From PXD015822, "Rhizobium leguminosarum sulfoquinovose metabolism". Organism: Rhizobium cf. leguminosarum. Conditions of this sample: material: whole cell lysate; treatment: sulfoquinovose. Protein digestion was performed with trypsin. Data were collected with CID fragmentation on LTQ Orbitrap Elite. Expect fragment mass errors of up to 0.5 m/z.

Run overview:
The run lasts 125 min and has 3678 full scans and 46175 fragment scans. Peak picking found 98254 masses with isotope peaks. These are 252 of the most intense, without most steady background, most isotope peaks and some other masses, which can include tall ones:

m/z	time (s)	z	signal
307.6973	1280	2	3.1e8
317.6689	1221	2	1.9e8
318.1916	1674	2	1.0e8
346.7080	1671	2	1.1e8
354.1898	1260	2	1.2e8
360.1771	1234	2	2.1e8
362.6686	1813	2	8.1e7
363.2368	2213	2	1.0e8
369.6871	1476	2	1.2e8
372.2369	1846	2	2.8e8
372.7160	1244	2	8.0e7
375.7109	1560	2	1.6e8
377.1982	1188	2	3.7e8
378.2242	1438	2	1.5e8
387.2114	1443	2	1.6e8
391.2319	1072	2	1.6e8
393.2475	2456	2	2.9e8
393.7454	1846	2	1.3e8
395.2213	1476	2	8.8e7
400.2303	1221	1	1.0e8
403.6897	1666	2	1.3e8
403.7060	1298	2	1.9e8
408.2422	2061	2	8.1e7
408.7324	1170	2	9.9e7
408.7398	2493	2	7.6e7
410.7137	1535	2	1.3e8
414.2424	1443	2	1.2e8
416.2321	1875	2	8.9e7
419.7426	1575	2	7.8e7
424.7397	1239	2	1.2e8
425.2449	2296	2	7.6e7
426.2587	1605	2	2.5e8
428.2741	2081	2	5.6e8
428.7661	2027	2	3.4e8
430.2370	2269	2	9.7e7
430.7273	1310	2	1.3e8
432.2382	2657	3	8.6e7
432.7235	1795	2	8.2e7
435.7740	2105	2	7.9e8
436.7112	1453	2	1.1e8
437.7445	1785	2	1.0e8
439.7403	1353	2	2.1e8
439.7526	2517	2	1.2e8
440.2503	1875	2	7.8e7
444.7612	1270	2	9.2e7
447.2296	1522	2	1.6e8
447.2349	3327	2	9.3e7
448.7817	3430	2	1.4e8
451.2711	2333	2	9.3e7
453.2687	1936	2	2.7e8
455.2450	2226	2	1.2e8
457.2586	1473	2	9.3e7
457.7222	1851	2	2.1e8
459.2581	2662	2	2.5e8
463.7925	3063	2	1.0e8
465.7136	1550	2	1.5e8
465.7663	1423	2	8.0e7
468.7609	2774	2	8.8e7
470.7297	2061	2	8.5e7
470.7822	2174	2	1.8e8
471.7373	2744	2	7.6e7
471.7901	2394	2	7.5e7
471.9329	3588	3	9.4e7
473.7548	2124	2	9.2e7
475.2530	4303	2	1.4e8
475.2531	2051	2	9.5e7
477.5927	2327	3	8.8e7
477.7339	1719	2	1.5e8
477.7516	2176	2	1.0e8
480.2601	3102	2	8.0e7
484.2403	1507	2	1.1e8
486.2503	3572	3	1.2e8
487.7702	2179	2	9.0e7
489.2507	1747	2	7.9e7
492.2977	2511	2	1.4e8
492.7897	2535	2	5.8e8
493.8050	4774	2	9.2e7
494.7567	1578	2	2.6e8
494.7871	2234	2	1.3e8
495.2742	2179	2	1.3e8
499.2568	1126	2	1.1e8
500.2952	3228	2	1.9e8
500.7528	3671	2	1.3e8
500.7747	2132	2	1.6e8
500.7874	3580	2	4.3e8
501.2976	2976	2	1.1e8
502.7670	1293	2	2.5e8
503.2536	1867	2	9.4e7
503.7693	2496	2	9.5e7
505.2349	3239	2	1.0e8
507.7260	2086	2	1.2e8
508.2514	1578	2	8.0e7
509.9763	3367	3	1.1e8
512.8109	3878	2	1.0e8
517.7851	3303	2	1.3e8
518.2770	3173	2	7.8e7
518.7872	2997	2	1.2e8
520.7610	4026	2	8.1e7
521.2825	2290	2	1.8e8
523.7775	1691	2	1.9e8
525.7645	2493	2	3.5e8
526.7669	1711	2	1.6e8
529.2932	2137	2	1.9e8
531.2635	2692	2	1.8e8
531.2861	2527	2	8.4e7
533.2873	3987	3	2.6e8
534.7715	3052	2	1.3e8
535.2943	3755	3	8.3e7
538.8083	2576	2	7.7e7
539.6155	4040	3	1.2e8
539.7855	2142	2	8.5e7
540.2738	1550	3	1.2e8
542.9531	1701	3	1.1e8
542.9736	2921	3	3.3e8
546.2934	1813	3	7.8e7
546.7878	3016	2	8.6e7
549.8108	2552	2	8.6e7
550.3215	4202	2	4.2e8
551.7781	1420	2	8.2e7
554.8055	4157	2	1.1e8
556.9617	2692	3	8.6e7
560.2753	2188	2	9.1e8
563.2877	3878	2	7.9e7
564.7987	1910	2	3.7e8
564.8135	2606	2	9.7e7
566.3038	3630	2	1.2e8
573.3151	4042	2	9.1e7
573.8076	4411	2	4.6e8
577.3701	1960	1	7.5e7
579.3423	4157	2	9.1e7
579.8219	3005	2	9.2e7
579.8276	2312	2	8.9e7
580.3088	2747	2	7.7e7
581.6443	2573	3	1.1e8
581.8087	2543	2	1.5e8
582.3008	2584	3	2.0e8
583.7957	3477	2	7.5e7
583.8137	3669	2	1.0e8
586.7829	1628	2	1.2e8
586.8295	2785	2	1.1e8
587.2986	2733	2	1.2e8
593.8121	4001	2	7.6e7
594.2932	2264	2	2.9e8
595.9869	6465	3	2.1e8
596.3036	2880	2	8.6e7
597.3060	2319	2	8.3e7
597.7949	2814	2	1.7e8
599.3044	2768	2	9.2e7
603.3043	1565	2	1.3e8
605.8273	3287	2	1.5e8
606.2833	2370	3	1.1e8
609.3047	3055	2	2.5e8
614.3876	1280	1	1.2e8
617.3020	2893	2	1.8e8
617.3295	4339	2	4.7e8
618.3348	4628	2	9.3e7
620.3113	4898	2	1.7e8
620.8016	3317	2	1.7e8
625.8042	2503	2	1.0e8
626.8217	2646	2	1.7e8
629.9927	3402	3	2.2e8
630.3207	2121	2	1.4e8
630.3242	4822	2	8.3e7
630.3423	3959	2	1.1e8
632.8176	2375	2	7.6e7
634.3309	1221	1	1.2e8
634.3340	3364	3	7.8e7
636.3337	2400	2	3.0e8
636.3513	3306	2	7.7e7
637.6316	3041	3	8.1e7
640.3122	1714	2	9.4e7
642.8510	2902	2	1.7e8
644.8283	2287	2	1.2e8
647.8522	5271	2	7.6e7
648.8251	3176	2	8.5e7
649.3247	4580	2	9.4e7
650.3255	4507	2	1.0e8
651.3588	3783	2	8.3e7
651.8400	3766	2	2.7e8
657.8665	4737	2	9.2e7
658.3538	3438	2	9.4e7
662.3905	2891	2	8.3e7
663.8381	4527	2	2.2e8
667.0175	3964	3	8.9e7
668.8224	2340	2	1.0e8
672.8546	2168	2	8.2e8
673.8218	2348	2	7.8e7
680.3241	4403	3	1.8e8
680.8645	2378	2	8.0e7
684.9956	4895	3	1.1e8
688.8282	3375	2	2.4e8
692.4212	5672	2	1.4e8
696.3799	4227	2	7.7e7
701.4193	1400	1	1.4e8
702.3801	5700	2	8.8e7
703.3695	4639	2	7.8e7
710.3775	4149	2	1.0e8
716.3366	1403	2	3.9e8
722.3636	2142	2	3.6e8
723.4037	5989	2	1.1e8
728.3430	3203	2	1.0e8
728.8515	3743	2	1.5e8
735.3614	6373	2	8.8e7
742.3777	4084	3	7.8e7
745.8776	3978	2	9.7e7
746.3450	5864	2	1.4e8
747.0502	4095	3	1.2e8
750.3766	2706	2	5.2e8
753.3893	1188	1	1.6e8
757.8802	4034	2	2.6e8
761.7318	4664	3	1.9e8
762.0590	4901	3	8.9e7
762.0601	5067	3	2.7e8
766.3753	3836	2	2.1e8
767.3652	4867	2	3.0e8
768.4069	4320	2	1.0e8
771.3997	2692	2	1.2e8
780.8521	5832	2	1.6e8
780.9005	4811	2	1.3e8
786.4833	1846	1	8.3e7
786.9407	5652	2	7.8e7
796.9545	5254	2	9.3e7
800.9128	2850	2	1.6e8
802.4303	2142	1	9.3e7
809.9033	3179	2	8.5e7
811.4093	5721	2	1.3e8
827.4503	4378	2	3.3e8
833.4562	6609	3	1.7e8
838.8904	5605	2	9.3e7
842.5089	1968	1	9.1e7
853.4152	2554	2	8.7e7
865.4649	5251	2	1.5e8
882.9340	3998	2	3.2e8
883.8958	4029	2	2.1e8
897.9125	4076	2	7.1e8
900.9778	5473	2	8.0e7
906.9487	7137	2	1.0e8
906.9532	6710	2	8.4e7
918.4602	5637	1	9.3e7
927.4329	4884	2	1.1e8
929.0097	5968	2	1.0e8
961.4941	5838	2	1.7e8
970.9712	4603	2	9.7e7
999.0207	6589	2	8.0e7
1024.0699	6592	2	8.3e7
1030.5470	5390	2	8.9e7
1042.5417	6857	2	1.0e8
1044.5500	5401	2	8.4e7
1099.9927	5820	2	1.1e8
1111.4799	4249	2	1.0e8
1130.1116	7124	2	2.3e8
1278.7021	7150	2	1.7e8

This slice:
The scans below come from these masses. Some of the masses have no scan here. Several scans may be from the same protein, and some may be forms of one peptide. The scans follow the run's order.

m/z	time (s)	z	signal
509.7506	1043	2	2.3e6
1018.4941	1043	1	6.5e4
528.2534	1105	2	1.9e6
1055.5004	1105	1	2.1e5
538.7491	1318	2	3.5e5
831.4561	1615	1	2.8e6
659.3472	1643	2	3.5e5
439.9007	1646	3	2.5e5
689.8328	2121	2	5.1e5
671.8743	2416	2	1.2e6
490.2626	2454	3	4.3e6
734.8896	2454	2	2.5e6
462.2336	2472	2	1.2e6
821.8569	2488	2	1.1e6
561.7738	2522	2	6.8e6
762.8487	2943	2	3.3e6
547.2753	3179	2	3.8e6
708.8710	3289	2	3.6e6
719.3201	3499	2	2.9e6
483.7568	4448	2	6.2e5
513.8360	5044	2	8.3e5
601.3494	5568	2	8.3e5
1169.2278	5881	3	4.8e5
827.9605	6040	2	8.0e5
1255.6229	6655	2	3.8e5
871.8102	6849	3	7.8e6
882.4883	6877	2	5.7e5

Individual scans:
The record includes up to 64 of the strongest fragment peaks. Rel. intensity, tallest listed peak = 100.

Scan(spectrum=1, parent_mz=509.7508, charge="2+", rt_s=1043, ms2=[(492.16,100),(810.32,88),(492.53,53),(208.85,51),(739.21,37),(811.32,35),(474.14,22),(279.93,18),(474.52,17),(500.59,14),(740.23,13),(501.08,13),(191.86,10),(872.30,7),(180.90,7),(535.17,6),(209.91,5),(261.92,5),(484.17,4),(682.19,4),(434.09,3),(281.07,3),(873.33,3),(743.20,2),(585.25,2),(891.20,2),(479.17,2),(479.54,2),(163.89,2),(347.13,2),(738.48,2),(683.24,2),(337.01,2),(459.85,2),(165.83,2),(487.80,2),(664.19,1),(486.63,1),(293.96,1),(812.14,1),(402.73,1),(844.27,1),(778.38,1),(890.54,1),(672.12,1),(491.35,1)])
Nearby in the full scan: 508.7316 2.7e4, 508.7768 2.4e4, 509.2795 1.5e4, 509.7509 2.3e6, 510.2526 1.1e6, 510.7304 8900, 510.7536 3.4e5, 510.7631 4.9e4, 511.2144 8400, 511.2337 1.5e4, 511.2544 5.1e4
Match: AHAGFTSAEK (confidence 0.99)
Fragment ions: 810.32: y8, 208.85: b2, 739.21: y7, 811.32: y8 13C, 474.14: y9 2+, 279.93: b3, 500.59: prec-H2O 2+, 740.23: y7 13C, 191.86: b2-NH3, 872.30: b9, 180.90: a2, 535.17: y5, 261.92: b3-H2O, 484.17: b5, 682.19: y6, 434.09: y4, 873.33: b9 13C, 743.20: b8, 585.25: b6, 683.24: y6 13C

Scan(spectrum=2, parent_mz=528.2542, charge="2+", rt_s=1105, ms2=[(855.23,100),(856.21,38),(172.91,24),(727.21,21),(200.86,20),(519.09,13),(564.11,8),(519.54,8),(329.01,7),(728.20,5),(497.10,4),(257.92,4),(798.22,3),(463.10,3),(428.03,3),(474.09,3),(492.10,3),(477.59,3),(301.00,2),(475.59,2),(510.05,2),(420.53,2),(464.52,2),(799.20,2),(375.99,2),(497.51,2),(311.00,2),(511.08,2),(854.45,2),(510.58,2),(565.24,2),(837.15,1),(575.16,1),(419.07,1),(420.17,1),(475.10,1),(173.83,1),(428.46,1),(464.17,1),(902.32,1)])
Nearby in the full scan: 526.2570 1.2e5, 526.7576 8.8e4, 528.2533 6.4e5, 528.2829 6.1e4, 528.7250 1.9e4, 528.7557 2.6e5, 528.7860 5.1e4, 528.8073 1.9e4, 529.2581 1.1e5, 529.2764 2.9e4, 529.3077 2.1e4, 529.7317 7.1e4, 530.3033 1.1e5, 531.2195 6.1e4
Match: TVGAYTSGGDK (confidence 0.99)
Fragment ions: 855.23: y9, 856.21: y9 13C, 172.91: a2, 727.21: y7, 200.86: b2, 519.09: prec-H2O 2+, 564.11: y6, 329.01: b4, 728.20: y7 13C, 257.92: b3, 798.22: y8, 463.10: y5, 428.03: y9 2+, 474.09: b5-H2O, 492.10: b5, 477.59: y10 2+, 799.20: y8 13C, 375.99: y4, 565.24: y6 13C, 475.10: b5-H2O 13C, 464.17: y5 13C

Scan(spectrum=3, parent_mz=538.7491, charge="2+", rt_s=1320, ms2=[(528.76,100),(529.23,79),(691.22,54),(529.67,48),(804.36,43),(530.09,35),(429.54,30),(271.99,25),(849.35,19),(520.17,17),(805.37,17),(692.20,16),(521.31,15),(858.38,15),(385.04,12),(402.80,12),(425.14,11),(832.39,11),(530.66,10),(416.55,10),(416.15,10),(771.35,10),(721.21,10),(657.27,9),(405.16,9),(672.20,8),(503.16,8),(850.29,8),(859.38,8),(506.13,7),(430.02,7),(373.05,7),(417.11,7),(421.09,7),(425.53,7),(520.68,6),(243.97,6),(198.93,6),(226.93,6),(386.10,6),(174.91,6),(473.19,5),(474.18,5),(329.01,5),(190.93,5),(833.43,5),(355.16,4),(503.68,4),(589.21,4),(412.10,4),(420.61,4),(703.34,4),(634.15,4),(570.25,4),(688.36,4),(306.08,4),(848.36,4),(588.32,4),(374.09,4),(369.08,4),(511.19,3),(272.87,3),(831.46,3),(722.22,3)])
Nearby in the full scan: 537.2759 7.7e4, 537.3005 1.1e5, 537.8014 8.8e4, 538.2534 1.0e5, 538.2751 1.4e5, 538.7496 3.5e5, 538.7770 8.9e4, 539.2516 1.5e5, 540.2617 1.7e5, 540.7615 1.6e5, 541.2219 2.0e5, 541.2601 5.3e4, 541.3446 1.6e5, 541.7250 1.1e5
Match: AFSNHDVMR (confidence 0.99)
Fragment ions: 429.54: y7 2+, 520.17: y4, 858.38: y7, 771.35: y6 or b7, 657.27: y5, 405.16: y3, 672.20: b6, 859.38: y7 13C

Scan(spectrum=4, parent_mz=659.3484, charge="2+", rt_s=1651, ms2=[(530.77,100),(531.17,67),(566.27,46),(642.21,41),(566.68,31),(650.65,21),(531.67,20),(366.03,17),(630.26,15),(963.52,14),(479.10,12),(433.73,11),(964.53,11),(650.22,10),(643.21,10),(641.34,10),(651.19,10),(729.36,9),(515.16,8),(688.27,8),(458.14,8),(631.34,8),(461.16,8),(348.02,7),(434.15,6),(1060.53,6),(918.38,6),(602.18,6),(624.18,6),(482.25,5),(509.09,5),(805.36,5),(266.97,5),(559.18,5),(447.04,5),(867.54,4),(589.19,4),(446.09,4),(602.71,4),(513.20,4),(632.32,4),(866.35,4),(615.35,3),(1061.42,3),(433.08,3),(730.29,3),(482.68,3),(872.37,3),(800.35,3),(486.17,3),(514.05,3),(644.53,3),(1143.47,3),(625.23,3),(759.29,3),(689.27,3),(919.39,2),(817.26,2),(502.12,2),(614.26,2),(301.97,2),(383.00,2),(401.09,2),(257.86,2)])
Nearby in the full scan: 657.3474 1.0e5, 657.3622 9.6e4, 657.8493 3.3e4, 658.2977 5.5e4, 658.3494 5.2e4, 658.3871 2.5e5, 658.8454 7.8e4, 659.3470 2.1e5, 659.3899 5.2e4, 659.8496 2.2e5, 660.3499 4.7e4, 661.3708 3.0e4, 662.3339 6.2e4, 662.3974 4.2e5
Match: GEAPPHVAIAAER (confidence 0.99)
Fragment ions: 530.77: y10 2+, 566.27: y11 2+, 630.26: y6, 963.52: y9, 433.73: y8 2+, 964.53: y9 13C, 650.22: prec-H2O 2+, 729.36: y7, 688.27: b7, 631.34: y6 13C, 434.15: b5-H2O, 1060.53: y10, 482.25: y9 2+, 559.18: y5, 589.19: b6, 446.09: y4, 866.35: y8, 1061.42: y10 13C, 730.29: y7 13C, 872.37: b9, 1143.47: b12, 759.29: b8, 689.27: b7 13C

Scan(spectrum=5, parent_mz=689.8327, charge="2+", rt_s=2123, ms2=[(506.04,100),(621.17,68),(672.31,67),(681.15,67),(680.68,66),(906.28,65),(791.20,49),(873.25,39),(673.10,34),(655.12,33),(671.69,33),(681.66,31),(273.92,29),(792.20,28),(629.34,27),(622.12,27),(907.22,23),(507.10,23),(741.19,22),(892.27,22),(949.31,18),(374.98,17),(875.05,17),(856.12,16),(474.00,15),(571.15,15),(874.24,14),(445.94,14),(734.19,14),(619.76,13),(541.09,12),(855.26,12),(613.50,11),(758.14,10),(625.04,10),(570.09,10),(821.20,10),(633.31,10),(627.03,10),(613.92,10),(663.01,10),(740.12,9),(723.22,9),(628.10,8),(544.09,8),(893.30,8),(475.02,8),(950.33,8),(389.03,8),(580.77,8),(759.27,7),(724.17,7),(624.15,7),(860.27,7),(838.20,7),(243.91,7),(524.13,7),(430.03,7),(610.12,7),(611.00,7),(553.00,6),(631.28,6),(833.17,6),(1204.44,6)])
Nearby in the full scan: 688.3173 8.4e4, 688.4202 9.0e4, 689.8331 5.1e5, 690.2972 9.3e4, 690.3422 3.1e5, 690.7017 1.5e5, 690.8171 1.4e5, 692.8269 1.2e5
Match: ISDNGTGIDPAYR (confidence 0.99)
Fragment ions: 506.04: y4, 621.17: y5, 681.15: prec-H2O 2+, 791.20: y7, 873.25: b9, 792.20: y7 13C, 622.12: y5 13C, 507.10: y4 13C, 741.19: b8-NH3, 892.27: y8, 949.31: y9, 856.12: b9-NH3, 571.15: b6-NH3, 874.24: b9 13C, 734.19: y6, 855.26: b9-H2O, 758.14: b8, 570.09: b6-H2O, 633.31: y12 2+, 627.03: b7-H2O, 740.12: b8-H2O, 893.30: y8 13C, 950.33: y9 13C, 580.77: y11-H2O 2+, 624.15: y12-H2O 2+, 430.03: b4, 1204.44: b12

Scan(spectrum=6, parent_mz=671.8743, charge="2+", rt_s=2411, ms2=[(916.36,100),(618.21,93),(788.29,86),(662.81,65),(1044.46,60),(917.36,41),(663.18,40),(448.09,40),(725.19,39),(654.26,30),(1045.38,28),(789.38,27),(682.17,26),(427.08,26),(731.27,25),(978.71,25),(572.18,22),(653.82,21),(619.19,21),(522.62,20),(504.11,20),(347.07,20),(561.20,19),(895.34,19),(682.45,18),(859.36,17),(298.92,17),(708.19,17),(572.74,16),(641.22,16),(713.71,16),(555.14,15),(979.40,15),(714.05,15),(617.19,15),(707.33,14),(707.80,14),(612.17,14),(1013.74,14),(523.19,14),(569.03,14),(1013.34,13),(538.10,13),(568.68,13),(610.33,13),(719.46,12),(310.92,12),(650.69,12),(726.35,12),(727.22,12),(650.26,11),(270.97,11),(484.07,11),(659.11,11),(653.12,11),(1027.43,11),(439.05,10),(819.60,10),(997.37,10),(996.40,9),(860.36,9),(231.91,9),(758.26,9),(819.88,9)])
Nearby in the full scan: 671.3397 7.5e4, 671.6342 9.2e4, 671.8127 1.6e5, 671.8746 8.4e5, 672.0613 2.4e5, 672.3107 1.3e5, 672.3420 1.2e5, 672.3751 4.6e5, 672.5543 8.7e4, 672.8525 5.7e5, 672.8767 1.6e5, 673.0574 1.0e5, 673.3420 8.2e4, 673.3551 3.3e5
Match: AGAVQGAGLGLTTAR (confidence 0.99)
Fragment ions: 916.36: y10, 618.21: y6, 788.29: y8, 662.81: prec-H2O 2+, 1044.46: y11, 917.36: y10 13C, 448.09: y4, 725.19: b9, 1045.38: y11 13C, 789.38: y8 13C, 427.08: b5, 731.27: y7, 572.18: y12 2+, 619.19: y6 13C, 522.62: y11 2+, 347.07: y3, 561.20: y5, 895.34: b11, 859.36: y9, 298.92: b4, 708.19: b9-NH3, 555.14: b7, 979.40: b12-NH3, 707.33: b9-H2O, 612.17: b8, 538.10: b7-NH3, 726.35: b9 13C, 270.97: a4, 484.07: b6, 1027.43: y11-NH3, 996.40: b12, 860.36: y9 13C

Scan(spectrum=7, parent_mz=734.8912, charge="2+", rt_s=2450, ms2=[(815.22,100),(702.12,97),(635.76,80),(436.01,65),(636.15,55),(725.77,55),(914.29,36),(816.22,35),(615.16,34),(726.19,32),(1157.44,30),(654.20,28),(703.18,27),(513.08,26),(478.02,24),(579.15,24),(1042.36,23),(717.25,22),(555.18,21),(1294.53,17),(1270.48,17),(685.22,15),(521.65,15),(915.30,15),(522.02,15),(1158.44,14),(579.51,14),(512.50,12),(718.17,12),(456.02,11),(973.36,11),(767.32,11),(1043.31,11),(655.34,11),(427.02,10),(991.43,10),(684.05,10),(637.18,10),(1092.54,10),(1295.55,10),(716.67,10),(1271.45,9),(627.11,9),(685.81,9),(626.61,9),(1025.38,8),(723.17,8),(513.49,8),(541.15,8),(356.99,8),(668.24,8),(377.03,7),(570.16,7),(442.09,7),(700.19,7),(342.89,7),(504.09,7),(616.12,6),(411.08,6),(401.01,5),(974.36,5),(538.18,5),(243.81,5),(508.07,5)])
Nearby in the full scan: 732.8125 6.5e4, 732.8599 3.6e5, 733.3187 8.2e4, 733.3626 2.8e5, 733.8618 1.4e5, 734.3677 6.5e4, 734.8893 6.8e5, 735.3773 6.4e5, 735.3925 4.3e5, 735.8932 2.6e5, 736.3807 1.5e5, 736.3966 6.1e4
Match: VVIDQVISHTSDR (confidence 0.99)
Fragment ions: 815.22: y7, 702.12: y6, 635.76: y11 2+, 725.77: prec-H2O 2+, 914.29: y8, 816.22: y7 13C, 615.16: y5, 1157.44: y10, 654.20: b6, 703.18: y6 13C, 478.02: y4, 579.15: y10 2+, 1042.36: y9, 555.18: b5, 1294.53: b12, 1270.48: y11, 685.22: y12 2+ or y6-NH3, 521.65: y9 2+, 915.30: y8 13C, 1158.44: y10 13C, 973.36: b9-H2O, 767.32: b7, 1043.31: y9 13C, 655.34: b6 13C, 427.02: b4, 991.43: b9, 1092.54: b10, 1295.55: b12 13C, 1271.45: y11 13C, 1025.38: y9-NH3, 377.03: y3, 570.16: y10-H2O 2+, 616.12: y5 13C, 538.18: b5-NH3

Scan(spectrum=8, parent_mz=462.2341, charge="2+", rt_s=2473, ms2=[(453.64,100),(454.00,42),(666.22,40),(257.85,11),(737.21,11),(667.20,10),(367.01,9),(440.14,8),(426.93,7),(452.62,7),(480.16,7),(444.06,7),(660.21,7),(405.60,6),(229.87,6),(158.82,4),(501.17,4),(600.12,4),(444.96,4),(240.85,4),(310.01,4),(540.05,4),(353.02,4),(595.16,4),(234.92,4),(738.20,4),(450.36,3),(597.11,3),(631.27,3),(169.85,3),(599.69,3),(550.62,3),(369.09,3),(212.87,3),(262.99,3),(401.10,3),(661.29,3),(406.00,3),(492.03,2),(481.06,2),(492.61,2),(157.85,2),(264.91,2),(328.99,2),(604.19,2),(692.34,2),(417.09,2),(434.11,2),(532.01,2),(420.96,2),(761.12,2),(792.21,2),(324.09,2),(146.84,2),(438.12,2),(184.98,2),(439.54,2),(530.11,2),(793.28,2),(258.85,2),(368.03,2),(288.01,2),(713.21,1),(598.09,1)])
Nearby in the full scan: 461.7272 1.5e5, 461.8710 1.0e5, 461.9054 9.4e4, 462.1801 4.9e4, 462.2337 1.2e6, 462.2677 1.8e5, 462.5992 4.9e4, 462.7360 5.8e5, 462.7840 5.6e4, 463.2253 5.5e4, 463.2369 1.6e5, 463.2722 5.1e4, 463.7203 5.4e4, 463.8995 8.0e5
Match: WAADIGYK (confidence 0.99)
Fragment ions: 453.64: prec-H2O 2+, 454.00: prec-NH3 2+, 666.22: y6, 257.85: b2, 737.21: y7, 667.20: y6 13C, 367.01: y3, 480.16: y4, 444.06: b4, 310.01: y2, 595.16: y5, 738.20: y7 13C, 369.09: y7 2+, 481.06: y4 13C, 328.99: b3, 368.03: y3 13C

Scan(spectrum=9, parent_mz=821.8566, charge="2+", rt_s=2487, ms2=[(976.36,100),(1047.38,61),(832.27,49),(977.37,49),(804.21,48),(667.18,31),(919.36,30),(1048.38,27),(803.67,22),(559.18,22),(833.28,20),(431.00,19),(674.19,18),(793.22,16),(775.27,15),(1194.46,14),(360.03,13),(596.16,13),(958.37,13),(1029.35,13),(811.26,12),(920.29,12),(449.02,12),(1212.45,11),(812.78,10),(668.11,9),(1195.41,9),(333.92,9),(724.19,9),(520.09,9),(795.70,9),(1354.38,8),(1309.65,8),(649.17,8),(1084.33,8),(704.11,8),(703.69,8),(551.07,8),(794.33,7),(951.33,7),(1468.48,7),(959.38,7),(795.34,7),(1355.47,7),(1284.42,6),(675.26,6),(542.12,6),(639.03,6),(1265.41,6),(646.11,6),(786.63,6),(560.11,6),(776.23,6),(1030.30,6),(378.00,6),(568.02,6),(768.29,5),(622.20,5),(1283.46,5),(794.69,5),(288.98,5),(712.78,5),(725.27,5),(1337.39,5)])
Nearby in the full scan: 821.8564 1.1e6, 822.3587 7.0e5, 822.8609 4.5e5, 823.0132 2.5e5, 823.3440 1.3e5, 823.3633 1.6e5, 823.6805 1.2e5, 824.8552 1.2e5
Match: AFDDFAGSGTDQAANR (confidence 0.99)
Fragment ions: 976.36: y10, 1047.38: y11, 832.27: y8, 977.37: y10 13C, 667.18: b6, 919.36: y9, 1048.38: y11 13C, 559.18: y5, 833.28: y8 13C, 431.00: b4-H2O or y4, 674.19: y6, 793.22: b8-H2O, 775.27: y7, 1194.46: y12, 360.03: y3, 596.16: b5, 958.37: y10-H2O, 1029.35: y11-H2O, 811.26: b8, 920.29: y9 13C, 449.02: b4, 1212.45: b12, 812.78: prec-H2O 2+, 668.11: b6 13C, 1195.41: y12 13C, 333.92: b3, 724.19: b7, 1354.38: b14, 1309.65: y13, 649.17: b6-H2O, 1084.33: b11, 703.69: y14-H2O 2+, 794.33: b8-H2O 13C, 951.33: b10-H2O, 1468.48: b15, 1355.47: b14 13C, 675.26: y6 13C, 542.12: y5-NH3, 1265.41: b13-H2O, 560.11: y5 13C, 776.23: y7 13C, 568.02: a5, 1283.46: b13, 288.98: y2, 712.78: y14 2+, 725.27: b7 13C, 1337.39: b14-NH3

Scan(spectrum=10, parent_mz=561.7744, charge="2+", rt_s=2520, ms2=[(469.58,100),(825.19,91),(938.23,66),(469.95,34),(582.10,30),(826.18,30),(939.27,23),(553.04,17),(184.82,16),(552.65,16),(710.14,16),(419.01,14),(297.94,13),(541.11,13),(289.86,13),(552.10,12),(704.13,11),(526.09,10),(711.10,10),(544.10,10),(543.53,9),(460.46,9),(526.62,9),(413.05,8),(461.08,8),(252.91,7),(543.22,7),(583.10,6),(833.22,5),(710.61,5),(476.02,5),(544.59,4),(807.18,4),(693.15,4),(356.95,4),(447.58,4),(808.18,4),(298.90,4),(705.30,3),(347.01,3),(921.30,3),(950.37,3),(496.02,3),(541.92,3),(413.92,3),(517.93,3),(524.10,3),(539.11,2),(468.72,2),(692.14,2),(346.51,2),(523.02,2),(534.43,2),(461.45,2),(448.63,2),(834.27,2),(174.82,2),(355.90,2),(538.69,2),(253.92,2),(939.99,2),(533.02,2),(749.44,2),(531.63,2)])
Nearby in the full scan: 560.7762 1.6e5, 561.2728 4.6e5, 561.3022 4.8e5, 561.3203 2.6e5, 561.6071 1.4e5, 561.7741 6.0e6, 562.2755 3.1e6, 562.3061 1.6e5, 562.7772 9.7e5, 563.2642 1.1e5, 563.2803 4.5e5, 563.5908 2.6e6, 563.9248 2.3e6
Match: ALLDQYEDR (confidence 0.99)
Fragment ions: 469.58: y7 2+, 825.19: y6, 938.23: y7, 582.10: y4, 826.18: y6 13C, 939.27: y7 13C, 184.82: b2, 552.65: prec-H2O 2+, 710.14: y5, 419.01: y3, 297.94: b3, 541.11: b5, 289.86: y2, 704.13: b6, 526.09: y8 2+, 413.05: b4, 583.10: y4 13C, 833.22: b7, 807.18: y6-H2O, 693.15: y5-NH3, 705.30: b6 13C, 921.30: y7-NH3, 541.92: b5 13C, 413.92: b4 13C, 524.10: b5-NH3, 692.14: y5-H2O, 523.02: b5-H2O, 834.27: b7 13C, 174.82: y1

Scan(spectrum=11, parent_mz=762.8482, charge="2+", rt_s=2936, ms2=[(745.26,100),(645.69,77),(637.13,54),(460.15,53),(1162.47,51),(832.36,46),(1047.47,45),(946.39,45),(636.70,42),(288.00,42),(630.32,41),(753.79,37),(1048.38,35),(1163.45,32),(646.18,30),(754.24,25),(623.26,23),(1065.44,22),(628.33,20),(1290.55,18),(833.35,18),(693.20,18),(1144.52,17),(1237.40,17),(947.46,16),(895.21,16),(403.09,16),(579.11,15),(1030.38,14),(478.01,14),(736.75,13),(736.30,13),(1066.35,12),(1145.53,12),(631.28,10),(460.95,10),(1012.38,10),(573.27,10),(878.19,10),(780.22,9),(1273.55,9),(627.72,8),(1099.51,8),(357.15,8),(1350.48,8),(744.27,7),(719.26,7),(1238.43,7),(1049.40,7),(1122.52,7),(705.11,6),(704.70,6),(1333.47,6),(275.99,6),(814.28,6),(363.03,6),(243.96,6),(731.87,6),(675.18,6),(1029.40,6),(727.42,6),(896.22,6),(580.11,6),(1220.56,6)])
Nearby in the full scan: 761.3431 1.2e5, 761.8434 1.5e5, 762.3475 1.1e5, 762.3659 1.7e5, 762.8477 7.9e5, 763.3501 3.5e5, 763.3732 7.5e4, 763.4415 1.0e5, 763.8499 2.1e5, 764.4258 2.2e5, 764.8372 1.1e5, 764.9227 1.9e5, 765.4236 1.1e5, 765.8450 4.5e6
Match: SFQDTNSDGLGDLR (confidence 0.99)
Fragment ions: 745.26: y7, 645.69: y12 2+, 460.15: y4, 1162.47: y11, 832.36: y8, 1047.47: y10, 946.39: y9, 288.00: y2, 630.32: y6, 753.79: prec-H2O 2+, 1048.38: y10 13C, 1163.45: y11 13C, 1065.44: b10, 1290.55: y12, 833.35: y8 13C, 693.20: b6, 1144.52: y11-H2O, 1237.40: b12, 947.46: y9 13C, 895.21: b8, 403.09: y3, 579.11: b5, 1030.38: y10-NH3, 478.01: b4, 1066.35: b10 13C, 1145.53: y11-H2O 13C, 631.28: y6 13C, 573.27: y5, 878.19: b8-NH3, 780.22: b7, 1273.55: y12-NH3, 1350.48: b13, 719.26: y13 2+, 1238.43: b12 13C, 1122.52: b11, 1333.47: b13-NH3, 814.28: y8-H2O, 363.03: b3, 675.18: b6-H2O, 1029.40: y10-H2O, 727.42: y7-H2O, 896.22: b8 13C, 580.11: b5 13C

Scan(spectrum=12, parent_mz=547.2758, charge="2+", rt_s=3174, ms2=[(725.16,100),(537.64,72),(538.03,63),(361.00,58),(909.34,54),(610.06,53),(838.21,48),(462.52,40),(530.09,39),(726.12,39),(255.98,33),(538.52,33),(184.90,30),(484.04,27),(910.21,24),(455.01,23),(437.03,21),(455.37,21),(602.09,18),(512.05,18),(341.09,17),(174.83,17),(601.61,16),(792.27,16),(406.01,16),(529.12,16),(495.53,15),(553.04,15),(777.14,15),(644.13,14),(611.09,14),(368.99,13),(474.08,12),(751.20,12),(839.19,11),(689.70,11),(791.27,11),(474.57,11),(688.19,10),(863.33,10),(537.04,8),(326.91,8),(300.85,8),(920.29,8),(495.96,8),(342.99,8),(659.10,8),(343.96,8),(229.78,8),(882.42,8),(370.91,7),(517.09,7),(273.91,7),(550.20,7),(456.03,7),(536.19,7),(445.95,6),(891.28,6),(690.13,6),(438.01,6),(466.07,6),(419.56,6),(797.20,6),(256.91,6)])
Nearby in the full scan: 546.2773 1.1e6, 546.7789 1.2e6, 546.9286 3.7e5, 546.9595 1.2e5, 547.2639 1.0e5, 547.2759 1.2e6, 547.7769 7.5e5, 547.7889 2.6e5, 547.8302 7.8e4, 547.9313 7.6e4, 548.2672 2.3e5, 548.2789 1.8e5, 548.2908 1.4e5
Match: LAALDGFC(+57.02)AR (confidence 0.99)
Fragment ions: 725.16: y6, 538.03: prec-H2O 2+, 909.34: y8, 610.06: y5, 838.21: y7, 726.12: y6 13C, 255.98: b3, 184.90: b2, 484.04: b5, 910.21: y8 13C, 455.01: y8 2+, 341.09: a4, 174.83: y1, 406.01: y3, 553.04: y4, 611.09: y5 13C, 368.99: b4, 839.19: y7 13C, 688.19: b7, 536.19: y4-NH3, 466.07: b5-H2O, 419.56: y7 2+

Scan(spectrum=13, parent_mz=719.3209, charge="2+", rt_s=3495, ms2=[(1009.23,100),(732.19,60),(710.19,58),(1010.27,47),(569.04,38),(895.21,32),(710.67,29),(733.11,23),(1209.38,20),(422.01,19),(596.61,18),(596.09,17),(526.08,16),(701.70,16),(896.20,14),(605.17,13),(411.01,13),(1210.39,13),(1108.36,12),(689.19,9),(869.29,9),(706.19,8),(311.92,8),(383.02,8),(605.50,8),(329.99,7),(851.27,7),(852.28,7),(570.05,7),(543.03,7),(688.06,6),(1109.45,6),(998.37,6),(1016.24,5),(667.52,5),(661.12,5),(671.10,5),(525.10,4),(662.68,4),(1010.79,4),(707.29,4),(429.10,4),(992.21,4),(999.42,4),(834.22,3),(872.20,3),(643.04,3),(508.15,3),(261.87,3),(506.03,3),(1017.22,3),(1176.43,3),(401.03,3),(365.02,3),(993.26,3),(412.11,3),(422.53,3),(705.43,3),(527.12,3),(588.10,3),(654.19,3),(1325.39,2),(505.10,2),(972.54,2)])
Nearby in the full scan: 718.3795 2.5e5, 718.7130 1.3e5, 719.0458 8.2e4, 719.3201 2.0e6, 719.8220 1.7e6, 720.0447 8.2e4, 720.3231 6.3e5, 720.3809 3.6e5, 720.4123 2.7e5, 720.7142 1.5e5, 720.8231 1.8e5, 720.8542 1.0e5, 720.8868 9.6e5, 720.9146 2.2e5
Match: LDTVNYYFC(+57.02)DK (confidence 0.99)
Fragment ions: 1009.23: y7, 732.19: y5, 710.19: prec-H2O 2+, 1010.27: y7 13C, 569.04: y4, 895.21: y6, 733.11: y5 13C, 1209.38: y9, 422.01: y3, 596.09: y9-H2O 2+, 526.08: b5-NH3, 896.20: y6 13C, 605.17: y9 2+, 411.01: b4-H2O, 1210.39: y9 13C, 1108.36: y8, 689.19: b6-NH3, 869.29: b7, 706.19: b6, 311.92: b3-H2O, 329.99: b3, 851.27: b7-H2O, 570.05: y4 13C, 543.03: b5, 1109.45: y8 13C, 998.37: b8-H2O, 1016.24: b8, 525.10: b5-H2O, 662.68: y10 2+, 707.29: b6 13C, 429.10: b4, 992.21: y7-NH3, 261.87: y2, 1017.22: b8 13C, 1176.43: b9, 401.03: a4, 993.26: y7-NH3 13C, 527.12: b5-NH3 13C, 505.10: y7 2+

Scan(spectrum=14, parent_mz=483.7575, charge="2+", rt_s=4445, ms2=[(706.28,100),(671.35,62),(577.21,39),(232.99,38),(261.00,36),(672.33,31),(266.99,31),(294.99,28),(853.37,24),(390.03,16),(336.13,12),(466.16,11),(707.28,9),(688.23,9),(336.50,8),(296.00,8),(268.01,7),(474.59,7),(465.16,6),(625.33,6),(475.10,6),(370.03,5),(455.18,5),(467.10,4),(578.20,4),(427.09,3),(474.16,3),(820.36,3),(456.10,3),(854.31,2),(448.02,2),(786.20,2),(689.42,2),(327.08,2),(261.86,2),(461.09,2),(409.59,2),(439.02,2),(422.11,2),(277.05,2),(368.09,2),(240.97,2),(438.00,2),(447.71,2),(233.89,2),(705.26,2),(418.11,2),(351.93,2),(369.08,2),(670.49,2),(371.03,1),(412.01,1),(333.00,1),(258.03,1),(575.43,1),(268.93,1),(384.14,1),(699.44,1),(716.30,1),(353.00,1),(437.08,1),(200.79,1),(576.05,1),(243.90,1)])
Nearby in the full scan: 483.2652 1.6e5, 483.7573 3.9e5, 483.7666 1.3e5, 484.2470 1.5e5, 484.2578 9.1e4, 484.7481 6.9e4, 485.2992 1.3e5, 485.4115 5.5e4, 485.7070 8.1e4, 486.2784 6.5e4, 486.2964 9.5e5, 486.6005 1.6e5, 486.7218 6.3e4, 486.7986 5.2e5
Match: IFEPFWK (confidence 0.95)
Fragment ions: 706.28: y5, 577.21: y4, 232.99: a2, 261.00: b2, 853.37: y6, 390.03: b3, 707.28: y5 13C, 688.23: y5-H2O, 474.59: prec-H2O 2+, 578.20: y4 13C, 427.09: y6 2+, 820.36: b6, 854.31: y6 13C, 689.42: y5-H2O 13C

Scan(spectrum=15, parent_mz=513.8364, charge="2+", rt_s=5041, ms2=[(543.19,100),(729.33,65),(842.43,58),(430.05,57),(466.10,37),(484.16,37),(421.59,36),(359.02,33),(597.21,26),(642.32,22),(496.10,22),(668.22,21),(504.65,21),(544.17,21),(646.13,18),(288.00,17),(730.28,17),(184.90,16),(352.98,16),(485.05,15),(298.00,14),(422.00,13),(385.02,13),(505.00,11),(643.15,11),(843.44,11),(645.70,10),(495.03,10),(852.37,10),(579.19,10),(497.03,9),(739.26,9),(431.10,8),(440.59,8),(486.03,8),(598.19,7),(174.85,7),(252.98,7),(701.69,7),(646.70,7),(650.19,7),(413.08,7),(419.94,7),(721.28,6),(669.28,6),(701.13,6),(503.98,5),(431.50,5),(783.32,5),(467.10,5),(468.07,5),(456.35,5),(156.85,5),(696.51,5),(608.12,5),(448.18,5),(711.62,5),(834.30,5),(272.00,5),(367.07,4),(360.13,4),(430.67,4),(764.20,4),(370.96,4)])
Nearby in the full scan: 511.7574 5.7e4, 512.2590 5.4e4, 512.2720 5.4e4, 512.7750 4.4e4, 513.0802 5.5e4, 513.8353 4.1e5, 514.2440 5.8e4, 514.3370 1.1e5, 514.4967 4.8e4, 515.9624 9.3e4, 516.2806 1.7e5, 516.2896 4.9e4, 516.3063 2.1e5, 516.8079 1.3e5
Match: LAISVLAALR (confidence 0.99)
Fragment ions: 543.19: y5, 729.33: y7, 842.43: y8, 430.05: y4, 466.10: b5-H2O, 484.16: b5, 421.59: y8 2+, 359.02: y3, 597.21: b6, 642.32: y6, 668.22: b7, 504.65: prec-H2O 2+, 544.17: y5 13C, 288.00: y2, 730.28: y7 13C, 184.90: b2, 485.05: b5 13C, 298.00: b3, 385.02: b4, 643.15: y6 13C, 843.44: y8 13C, 852.37: b9, 579.19: b6-H2O, 739.26: b8, 598.19: b6 13C, 174.85: y1, 650.19: b7-H2O, 413.08: y4-NH3, 721.28: b8-H2O, 669.28: b7 13C, 467.10: b5-H2O 13C, 834.30: b9-H2O, 272.00: y5 2+, 367.07: b4-H2O, 360.13: y3 13C

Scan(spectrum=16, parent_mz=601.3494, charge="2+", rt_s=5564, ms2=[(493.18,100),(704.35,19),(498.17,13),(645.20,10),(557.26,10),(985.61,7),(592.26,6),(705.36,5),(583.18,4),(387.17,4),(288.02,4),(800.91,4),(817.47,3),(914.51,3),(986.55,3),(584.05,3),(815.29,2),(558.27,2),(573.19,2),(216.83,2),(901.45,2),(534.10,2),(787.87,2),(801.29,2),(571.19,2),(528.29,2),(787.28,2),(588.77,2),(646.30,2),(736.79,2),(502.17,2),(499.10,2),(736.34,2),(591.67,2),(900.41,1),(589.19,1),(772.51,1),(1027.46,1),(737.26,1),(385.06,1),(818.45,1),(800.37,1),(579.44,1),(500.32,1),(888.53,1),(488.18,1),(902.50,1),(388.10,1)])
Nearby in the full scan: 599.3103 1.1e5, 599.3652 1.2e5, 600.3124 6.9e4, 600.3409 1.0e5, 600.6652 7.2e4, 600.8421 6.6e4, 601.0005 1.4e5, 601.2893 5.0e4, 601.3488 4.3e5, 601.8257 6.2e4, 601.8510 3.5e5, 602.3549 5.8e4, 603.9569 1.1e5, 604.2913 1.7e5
Match: TDPALFGLVLR (confidence 0.99)
Fragment ions: 493.18: y9 2+, 704.35: y6, 498.17: b5, 645.20: b6, 557.26: y5, 985.61: y9, 592.26: prec-H2O 2+, 705.36: y6 13C, 387.17: y3, 288.02: y2, 817.47: y7, 914.51: b9, 986.55: y9 13C, 815.29: b8, 558.27: y5 13C, 646.30: b6 13C, 499.10: b5 13C, 818.45: y7 13C, 388.10: y3 13C

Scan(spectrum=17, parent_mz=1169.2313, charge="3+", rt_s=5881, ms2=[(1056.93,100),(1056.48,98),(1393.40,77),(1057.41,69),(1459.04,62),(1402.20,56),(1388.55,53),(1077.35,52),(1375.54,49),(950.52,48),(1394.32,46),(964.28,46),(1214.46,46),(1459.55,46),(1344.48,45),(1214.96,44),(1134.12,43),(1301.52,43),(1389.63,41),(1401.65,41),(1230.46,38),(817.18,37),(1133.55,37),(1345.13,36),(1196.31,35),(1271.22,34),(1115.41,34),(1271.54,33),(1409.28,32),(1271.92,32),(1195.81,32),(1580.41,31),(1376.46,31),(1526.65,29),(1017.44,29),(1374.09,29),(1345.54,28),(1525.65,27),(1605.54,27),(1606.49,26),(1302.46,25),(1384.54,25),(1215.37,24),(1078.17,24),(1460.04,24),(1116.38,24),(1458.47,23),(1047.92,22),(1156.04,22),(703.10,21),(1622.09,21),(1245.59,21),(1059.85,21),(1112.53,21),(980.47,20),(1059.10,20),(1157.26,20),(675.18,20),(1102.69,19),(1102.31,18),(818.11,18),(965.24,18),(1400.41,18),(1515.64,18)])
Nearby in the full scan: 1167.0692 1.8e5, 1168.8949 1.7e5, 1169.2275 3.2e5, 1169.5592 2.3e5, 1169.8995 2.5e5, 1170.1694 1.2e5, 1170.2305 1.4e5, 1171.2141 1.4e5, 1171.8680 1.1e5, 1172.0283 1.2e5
Match: (-17.03)-QYYQHNFLTSQPDLNFHSSEVQDAVLNTVK (confidence 0.90)
Fragment ions: 1056.93: y19 2+, 1402.20: y25 2+, 1077.35: b8, 1375.54: b11-H2O, 964.28: b7, 1214.96: y22 2+, 1389.63: y13, 817.18: b6, 1345.13: y24 2+, 1271.54: y23 2+, 1580.41: b27 2+, 1376.46: b11-H2O 13C, 1526.65: y14, 1525.65: y27-H2O 2+, 1605.54: b13, 1606.49: b13 13C, 1078.17: b8 13C, 1047.92: y19-H2O 2+ or b27-H2O 3+, 703.10: b5, 1622.09: b28-NH3 2+ or b28-H2O 2+, 1059.10: b17 2+, 675.18: a5, 1102.69: b18 2+, 818.11: b6 13C, 965.24: b7 13C

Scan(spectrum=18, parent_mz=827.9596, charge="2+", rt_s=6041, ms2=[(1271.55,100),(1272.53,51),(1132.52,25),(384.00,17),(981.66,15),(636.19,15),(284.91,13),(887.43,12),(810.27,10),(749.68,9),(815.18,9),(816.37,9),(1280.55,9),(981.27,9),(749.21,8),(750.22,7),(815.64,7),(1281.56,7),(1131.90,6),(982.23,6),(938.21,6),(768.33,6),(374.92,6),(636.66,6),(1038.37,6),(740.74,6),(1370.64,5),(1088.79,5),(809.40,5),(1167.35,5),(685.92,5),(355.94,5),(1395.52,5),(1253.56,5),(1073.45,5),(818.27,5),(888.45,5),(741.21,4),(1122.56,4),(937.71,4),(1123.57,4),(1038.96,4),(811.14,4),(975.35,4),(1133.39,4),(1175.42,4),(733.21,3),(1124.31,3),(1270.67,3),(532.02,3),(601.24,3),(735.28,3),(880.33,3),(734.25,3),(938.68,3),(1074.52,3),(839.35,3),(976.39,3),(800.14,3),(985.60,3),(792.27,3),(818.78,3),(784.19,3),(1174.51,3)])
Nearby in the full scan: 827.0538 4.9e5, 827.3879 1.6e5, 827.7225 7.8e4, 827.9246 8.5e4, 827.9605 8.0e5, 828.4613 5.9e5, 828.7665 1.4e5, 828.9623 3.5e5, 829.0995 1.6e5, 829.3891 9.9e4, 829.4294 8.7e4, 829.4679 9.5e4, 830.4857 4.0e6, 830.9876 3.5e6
Match: GVQVPTWASQLIDLK (confidence 0.99)
Fragment ions: 1271.55: y11, 1272.53: y11 13C, 384.00: b4, 636.19: y11 2+, 284.91: b3, 887.43: y8, 749.68: y13 2+, 1280.55: b12, 1281.56: b12 13C, 768.33: b7, 374.92: y3, 1370.64: y12, 1167.35: b11, 685.92: y12 2+, 1395.52: b13, 1253.56: y11-H2O, 1073.45: y9, 888.45: y8 13C, 601.24: y5, 1074.52: y9 13C, 839.35: b8, 1174.51: y10

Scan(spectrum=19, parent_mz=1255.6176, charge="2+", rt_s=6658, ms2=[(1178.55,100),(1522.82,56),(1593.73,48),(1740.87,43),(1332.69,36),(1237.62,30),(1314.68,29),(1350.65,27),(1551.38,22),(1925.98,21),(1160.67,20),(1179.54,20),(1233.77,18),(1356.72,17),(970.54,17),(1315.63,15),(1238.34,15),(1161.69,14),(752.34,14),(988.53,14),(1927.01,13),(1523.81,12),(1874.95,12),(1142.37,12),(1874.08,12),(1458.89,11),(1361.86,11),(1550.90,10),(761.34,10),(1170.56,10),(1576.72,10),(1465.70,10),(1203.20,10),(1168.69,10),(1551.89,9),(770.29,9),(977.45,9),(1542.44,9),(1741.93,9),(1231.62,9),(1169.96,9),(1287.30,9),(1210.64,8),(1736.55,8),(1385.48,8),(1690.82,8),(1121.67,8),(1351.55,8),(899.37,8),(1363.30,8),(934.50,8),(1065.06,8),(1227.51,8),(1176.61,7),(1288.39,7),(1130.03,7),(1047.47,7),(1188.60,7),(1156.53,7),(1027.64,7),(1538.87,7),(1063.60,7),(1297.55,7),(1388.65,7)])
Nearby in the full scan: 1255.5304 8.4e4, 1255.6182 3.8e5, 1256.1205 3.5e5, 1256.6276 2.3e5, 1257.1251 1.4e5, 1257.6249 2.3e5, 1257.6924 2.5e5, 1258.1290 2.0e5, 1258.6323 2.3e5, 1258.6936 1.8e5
Match: GPGLFLGQFAGDTAPFNSWDAITK (confidence 0.90)
Fragment ions: 1178.55: y10, 1522.82: y14, 1593.73: y15, 1740.87: y16, 1332.69: b14, 1314.68: b14-H2O, 1350.65: y12, 1925.98: y18, 1160.67: b12, 1179.54: y10 13C, 970.54: b10-H2O, 1161.69: b12 13C, 752.34: b8-H2O, 988.53: b10, 1927.01: y18 13C, 1523.81: y14 13C, 1576.72: b16 or y15-NH3, 1465.70: y13, 1741.93: y16 13C, 1231.62: y11-H2O, 1690.82: b17, 1351.55: y12 13C, 899.37: b9-H2O, 934.50: y8, 1027.64: b11-H2O, 1063.60: y9-H2O

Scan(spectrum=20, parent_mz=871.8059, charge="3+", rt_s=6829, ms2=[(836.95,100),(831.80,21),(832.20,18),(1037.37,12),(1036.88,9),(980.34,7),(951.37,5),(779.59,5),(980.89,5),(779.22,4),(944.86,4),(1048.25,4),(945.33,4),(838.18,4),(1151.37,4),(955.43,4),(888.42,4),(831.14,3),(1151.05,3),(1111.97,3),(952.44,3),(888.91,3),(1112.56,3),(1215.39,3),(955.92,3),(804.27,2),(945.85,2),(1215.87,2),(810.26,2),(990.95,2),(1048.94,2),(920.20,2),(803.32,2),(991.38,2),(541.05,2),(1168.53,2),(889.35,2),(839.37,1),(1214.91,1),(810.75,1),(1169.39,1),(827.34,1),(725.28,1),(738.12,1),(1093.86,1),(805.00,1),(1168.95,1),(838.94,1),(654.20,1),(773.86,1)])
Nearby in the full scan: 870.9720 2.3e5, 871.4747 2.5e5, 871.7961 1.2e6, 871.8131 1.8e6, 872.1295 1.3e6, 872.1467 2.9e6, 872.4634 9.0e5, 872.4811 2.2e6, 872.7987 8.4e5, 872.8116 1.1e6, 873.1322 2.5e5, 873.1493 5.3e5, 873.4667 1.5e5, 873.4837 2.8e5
Match: unknown

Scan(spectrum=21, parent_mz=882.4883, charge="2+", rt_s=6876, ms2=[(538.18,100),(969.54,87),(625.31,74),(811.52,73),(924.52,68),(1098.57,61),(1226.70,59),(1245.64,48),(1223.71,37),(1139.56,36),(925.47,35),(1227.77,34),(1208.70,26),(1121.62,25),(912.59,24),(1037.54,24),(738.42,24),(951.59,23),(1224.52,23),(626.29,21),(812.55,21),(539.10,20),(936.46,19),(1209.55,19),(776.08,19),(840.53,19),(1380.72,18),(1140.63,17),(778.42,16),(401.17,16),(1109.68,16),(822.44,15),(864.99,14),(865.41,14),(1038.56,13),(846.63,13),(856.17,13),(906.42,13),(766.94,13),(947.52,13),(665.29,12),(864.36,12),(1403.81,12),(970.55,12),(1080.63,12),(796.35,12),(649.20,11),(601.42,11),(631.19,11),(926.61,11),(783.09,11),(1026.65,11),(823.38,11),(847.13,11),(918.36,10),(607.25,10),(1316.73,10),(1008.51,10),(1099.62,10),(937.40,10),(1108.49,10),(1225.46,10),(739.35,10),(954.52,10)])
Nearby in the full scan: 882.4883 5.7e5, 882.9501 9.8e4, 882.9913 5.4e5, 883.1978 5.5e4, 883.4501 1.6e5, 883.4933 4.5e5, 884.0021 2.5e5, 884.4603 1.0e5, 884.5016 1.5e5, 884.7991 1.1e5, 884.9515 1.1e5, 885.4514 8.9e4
Match: IASLGVDAIWLSPFFK (confidence 0.90)
Fragment ions: 538.18: y4, 625.31: y5, 924.52: y7, 1226.70: b12, 1223.71: y10, 1139.56: b11, 925.47: y7 13C, 1227.77: b12 13C, 1208.70: b12-H2O, 1121.62: b11-H2O, 1037.54: y8, 738.42: y6, 1224.52: y10 13C, 626.29: y5 13C, 539.10: y4 13C, 1209.55: b12-H2O 13C, 840.53: b9, 1140.63: b11 13C, 822.44: b9-H2O, 1038.56: y8 13C, 1026.65: b10, 1008.51: b10-H2O, 1108.49: y9, 739.35: y6 13C

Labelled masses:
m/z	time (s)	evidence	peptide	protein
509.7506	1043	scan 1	AHAGFTSAEK	Alpha-glucosidase (A0A7K3VE52)
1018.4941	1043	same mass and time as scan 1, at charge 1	AHAGFTSAEK	Alpha-glucosidase (A0A7K3VE52)
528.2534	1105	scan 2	TVGAYTSGGDK	Alpha-glucosidase (A0A7K3VE52)
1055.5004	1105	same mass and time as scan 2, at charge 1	TVGAYTSGGDK	Alpha-glucosidase (A0A7K3VE52)
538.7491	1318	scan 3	AFSNHDVMR	Alpha-glucosidase (A0A7K3VE52)
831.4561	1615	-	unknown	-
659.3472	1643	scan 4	GEAPPHVAIAAER	histidine kinase (A0A7Y2R5F4)
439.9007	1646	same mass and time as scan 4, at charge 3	GEAPPHVAIAAER	histidine kinase (A0A7Y2R5F4)
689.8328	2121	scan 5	ISDNGTGIDPAYR	histidine kinase (A0A7Y2R5F4)
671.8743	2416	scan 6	AGAVQGAGLGLTTAR	histidine kinase (A0A7Y2R5F4)
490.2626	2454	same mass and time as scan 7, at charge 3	VVIDQVISHTSDR	Alpha-glucosidase (A0A7K3VE52)
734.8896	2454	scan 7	VVIDQVISHTSDR	Alpha-glucosidase (A0A7K3VE52)
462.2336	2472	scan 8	WAADIGYK	AP endonuclease (A0A179BH52)
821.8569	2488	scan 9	AFDDFAGSGTDQAANR	AP endonuclease (A0A179BH52)
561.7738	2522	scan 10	ALLDQYEDR	Alpha-glucosidase (A0A7K3VE52)
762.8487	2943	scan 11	SFQDTNSDGLGDLR	Alpha-glucosidase (A0A7K3VE52)
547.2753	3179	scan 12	LAALDGFC(+57.02)AR	Alpha-glucosidase (A0A7K3VE52)
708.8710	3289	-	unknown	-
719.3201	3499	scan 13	LDTVNYYFC(+57.02)DK	Alpha-glucosidase (A0A7K3VE52)
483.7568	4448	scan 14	IFEPFWK	histidine kinase (A0A7Y2R5F4)
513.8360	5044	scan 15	LAISVLAALR	Alpha-glucosidase (A0A7K3VE52)
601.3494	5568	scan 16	TDPALFGLVLR	histidine kinase (A0A7Y2R5F4)
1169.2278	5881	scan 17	(-17.03)-QYYQHNFLTSQPDLNFHSSEVQDAVLNTVK	a variant or close relative of Alpha-glucosidase (A0A7K3VE52)
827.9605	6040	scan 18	GVQVPTWASQLIDLK	AP endonuclease (A0A179BH52)
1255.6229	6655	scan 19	GPGLFLGQFAGDTAPFNSWDAITK	AP endonuclease (A0A179BH52)
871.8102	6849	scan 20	unknown	-
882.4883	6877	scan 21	IASLGVDAIWLSPFFK	Alpha-glucosidase (A0A7K3VE52)

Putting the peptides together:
- Scans 1, 2, 3, 7, 10, 11, 12, 13, 15, 17 and 21: 11 peptides of Alpha-glucosidase (GR257_11280, A0A7K3VE52, Rhizobium leguminosarum) or of its close relatives.
- Scans 4, 5, 6, 14 and 16: 5 peptides of histidine kinase (HLI17_15605, A0A7Y2R5F4, Rhizobium laguerreae). These scans cover residues 128-138, 149-161, 170-182, 185-191 and 195-209 of its 238 residues.
- Scans 8, 9, 18 and 19: 4 peptides of AP endonuclease (A4U53_04820, A0A179BH52, Rhizobium leguminosarum). These scans cover residues 6-52 and 330-345 of its 351 residues.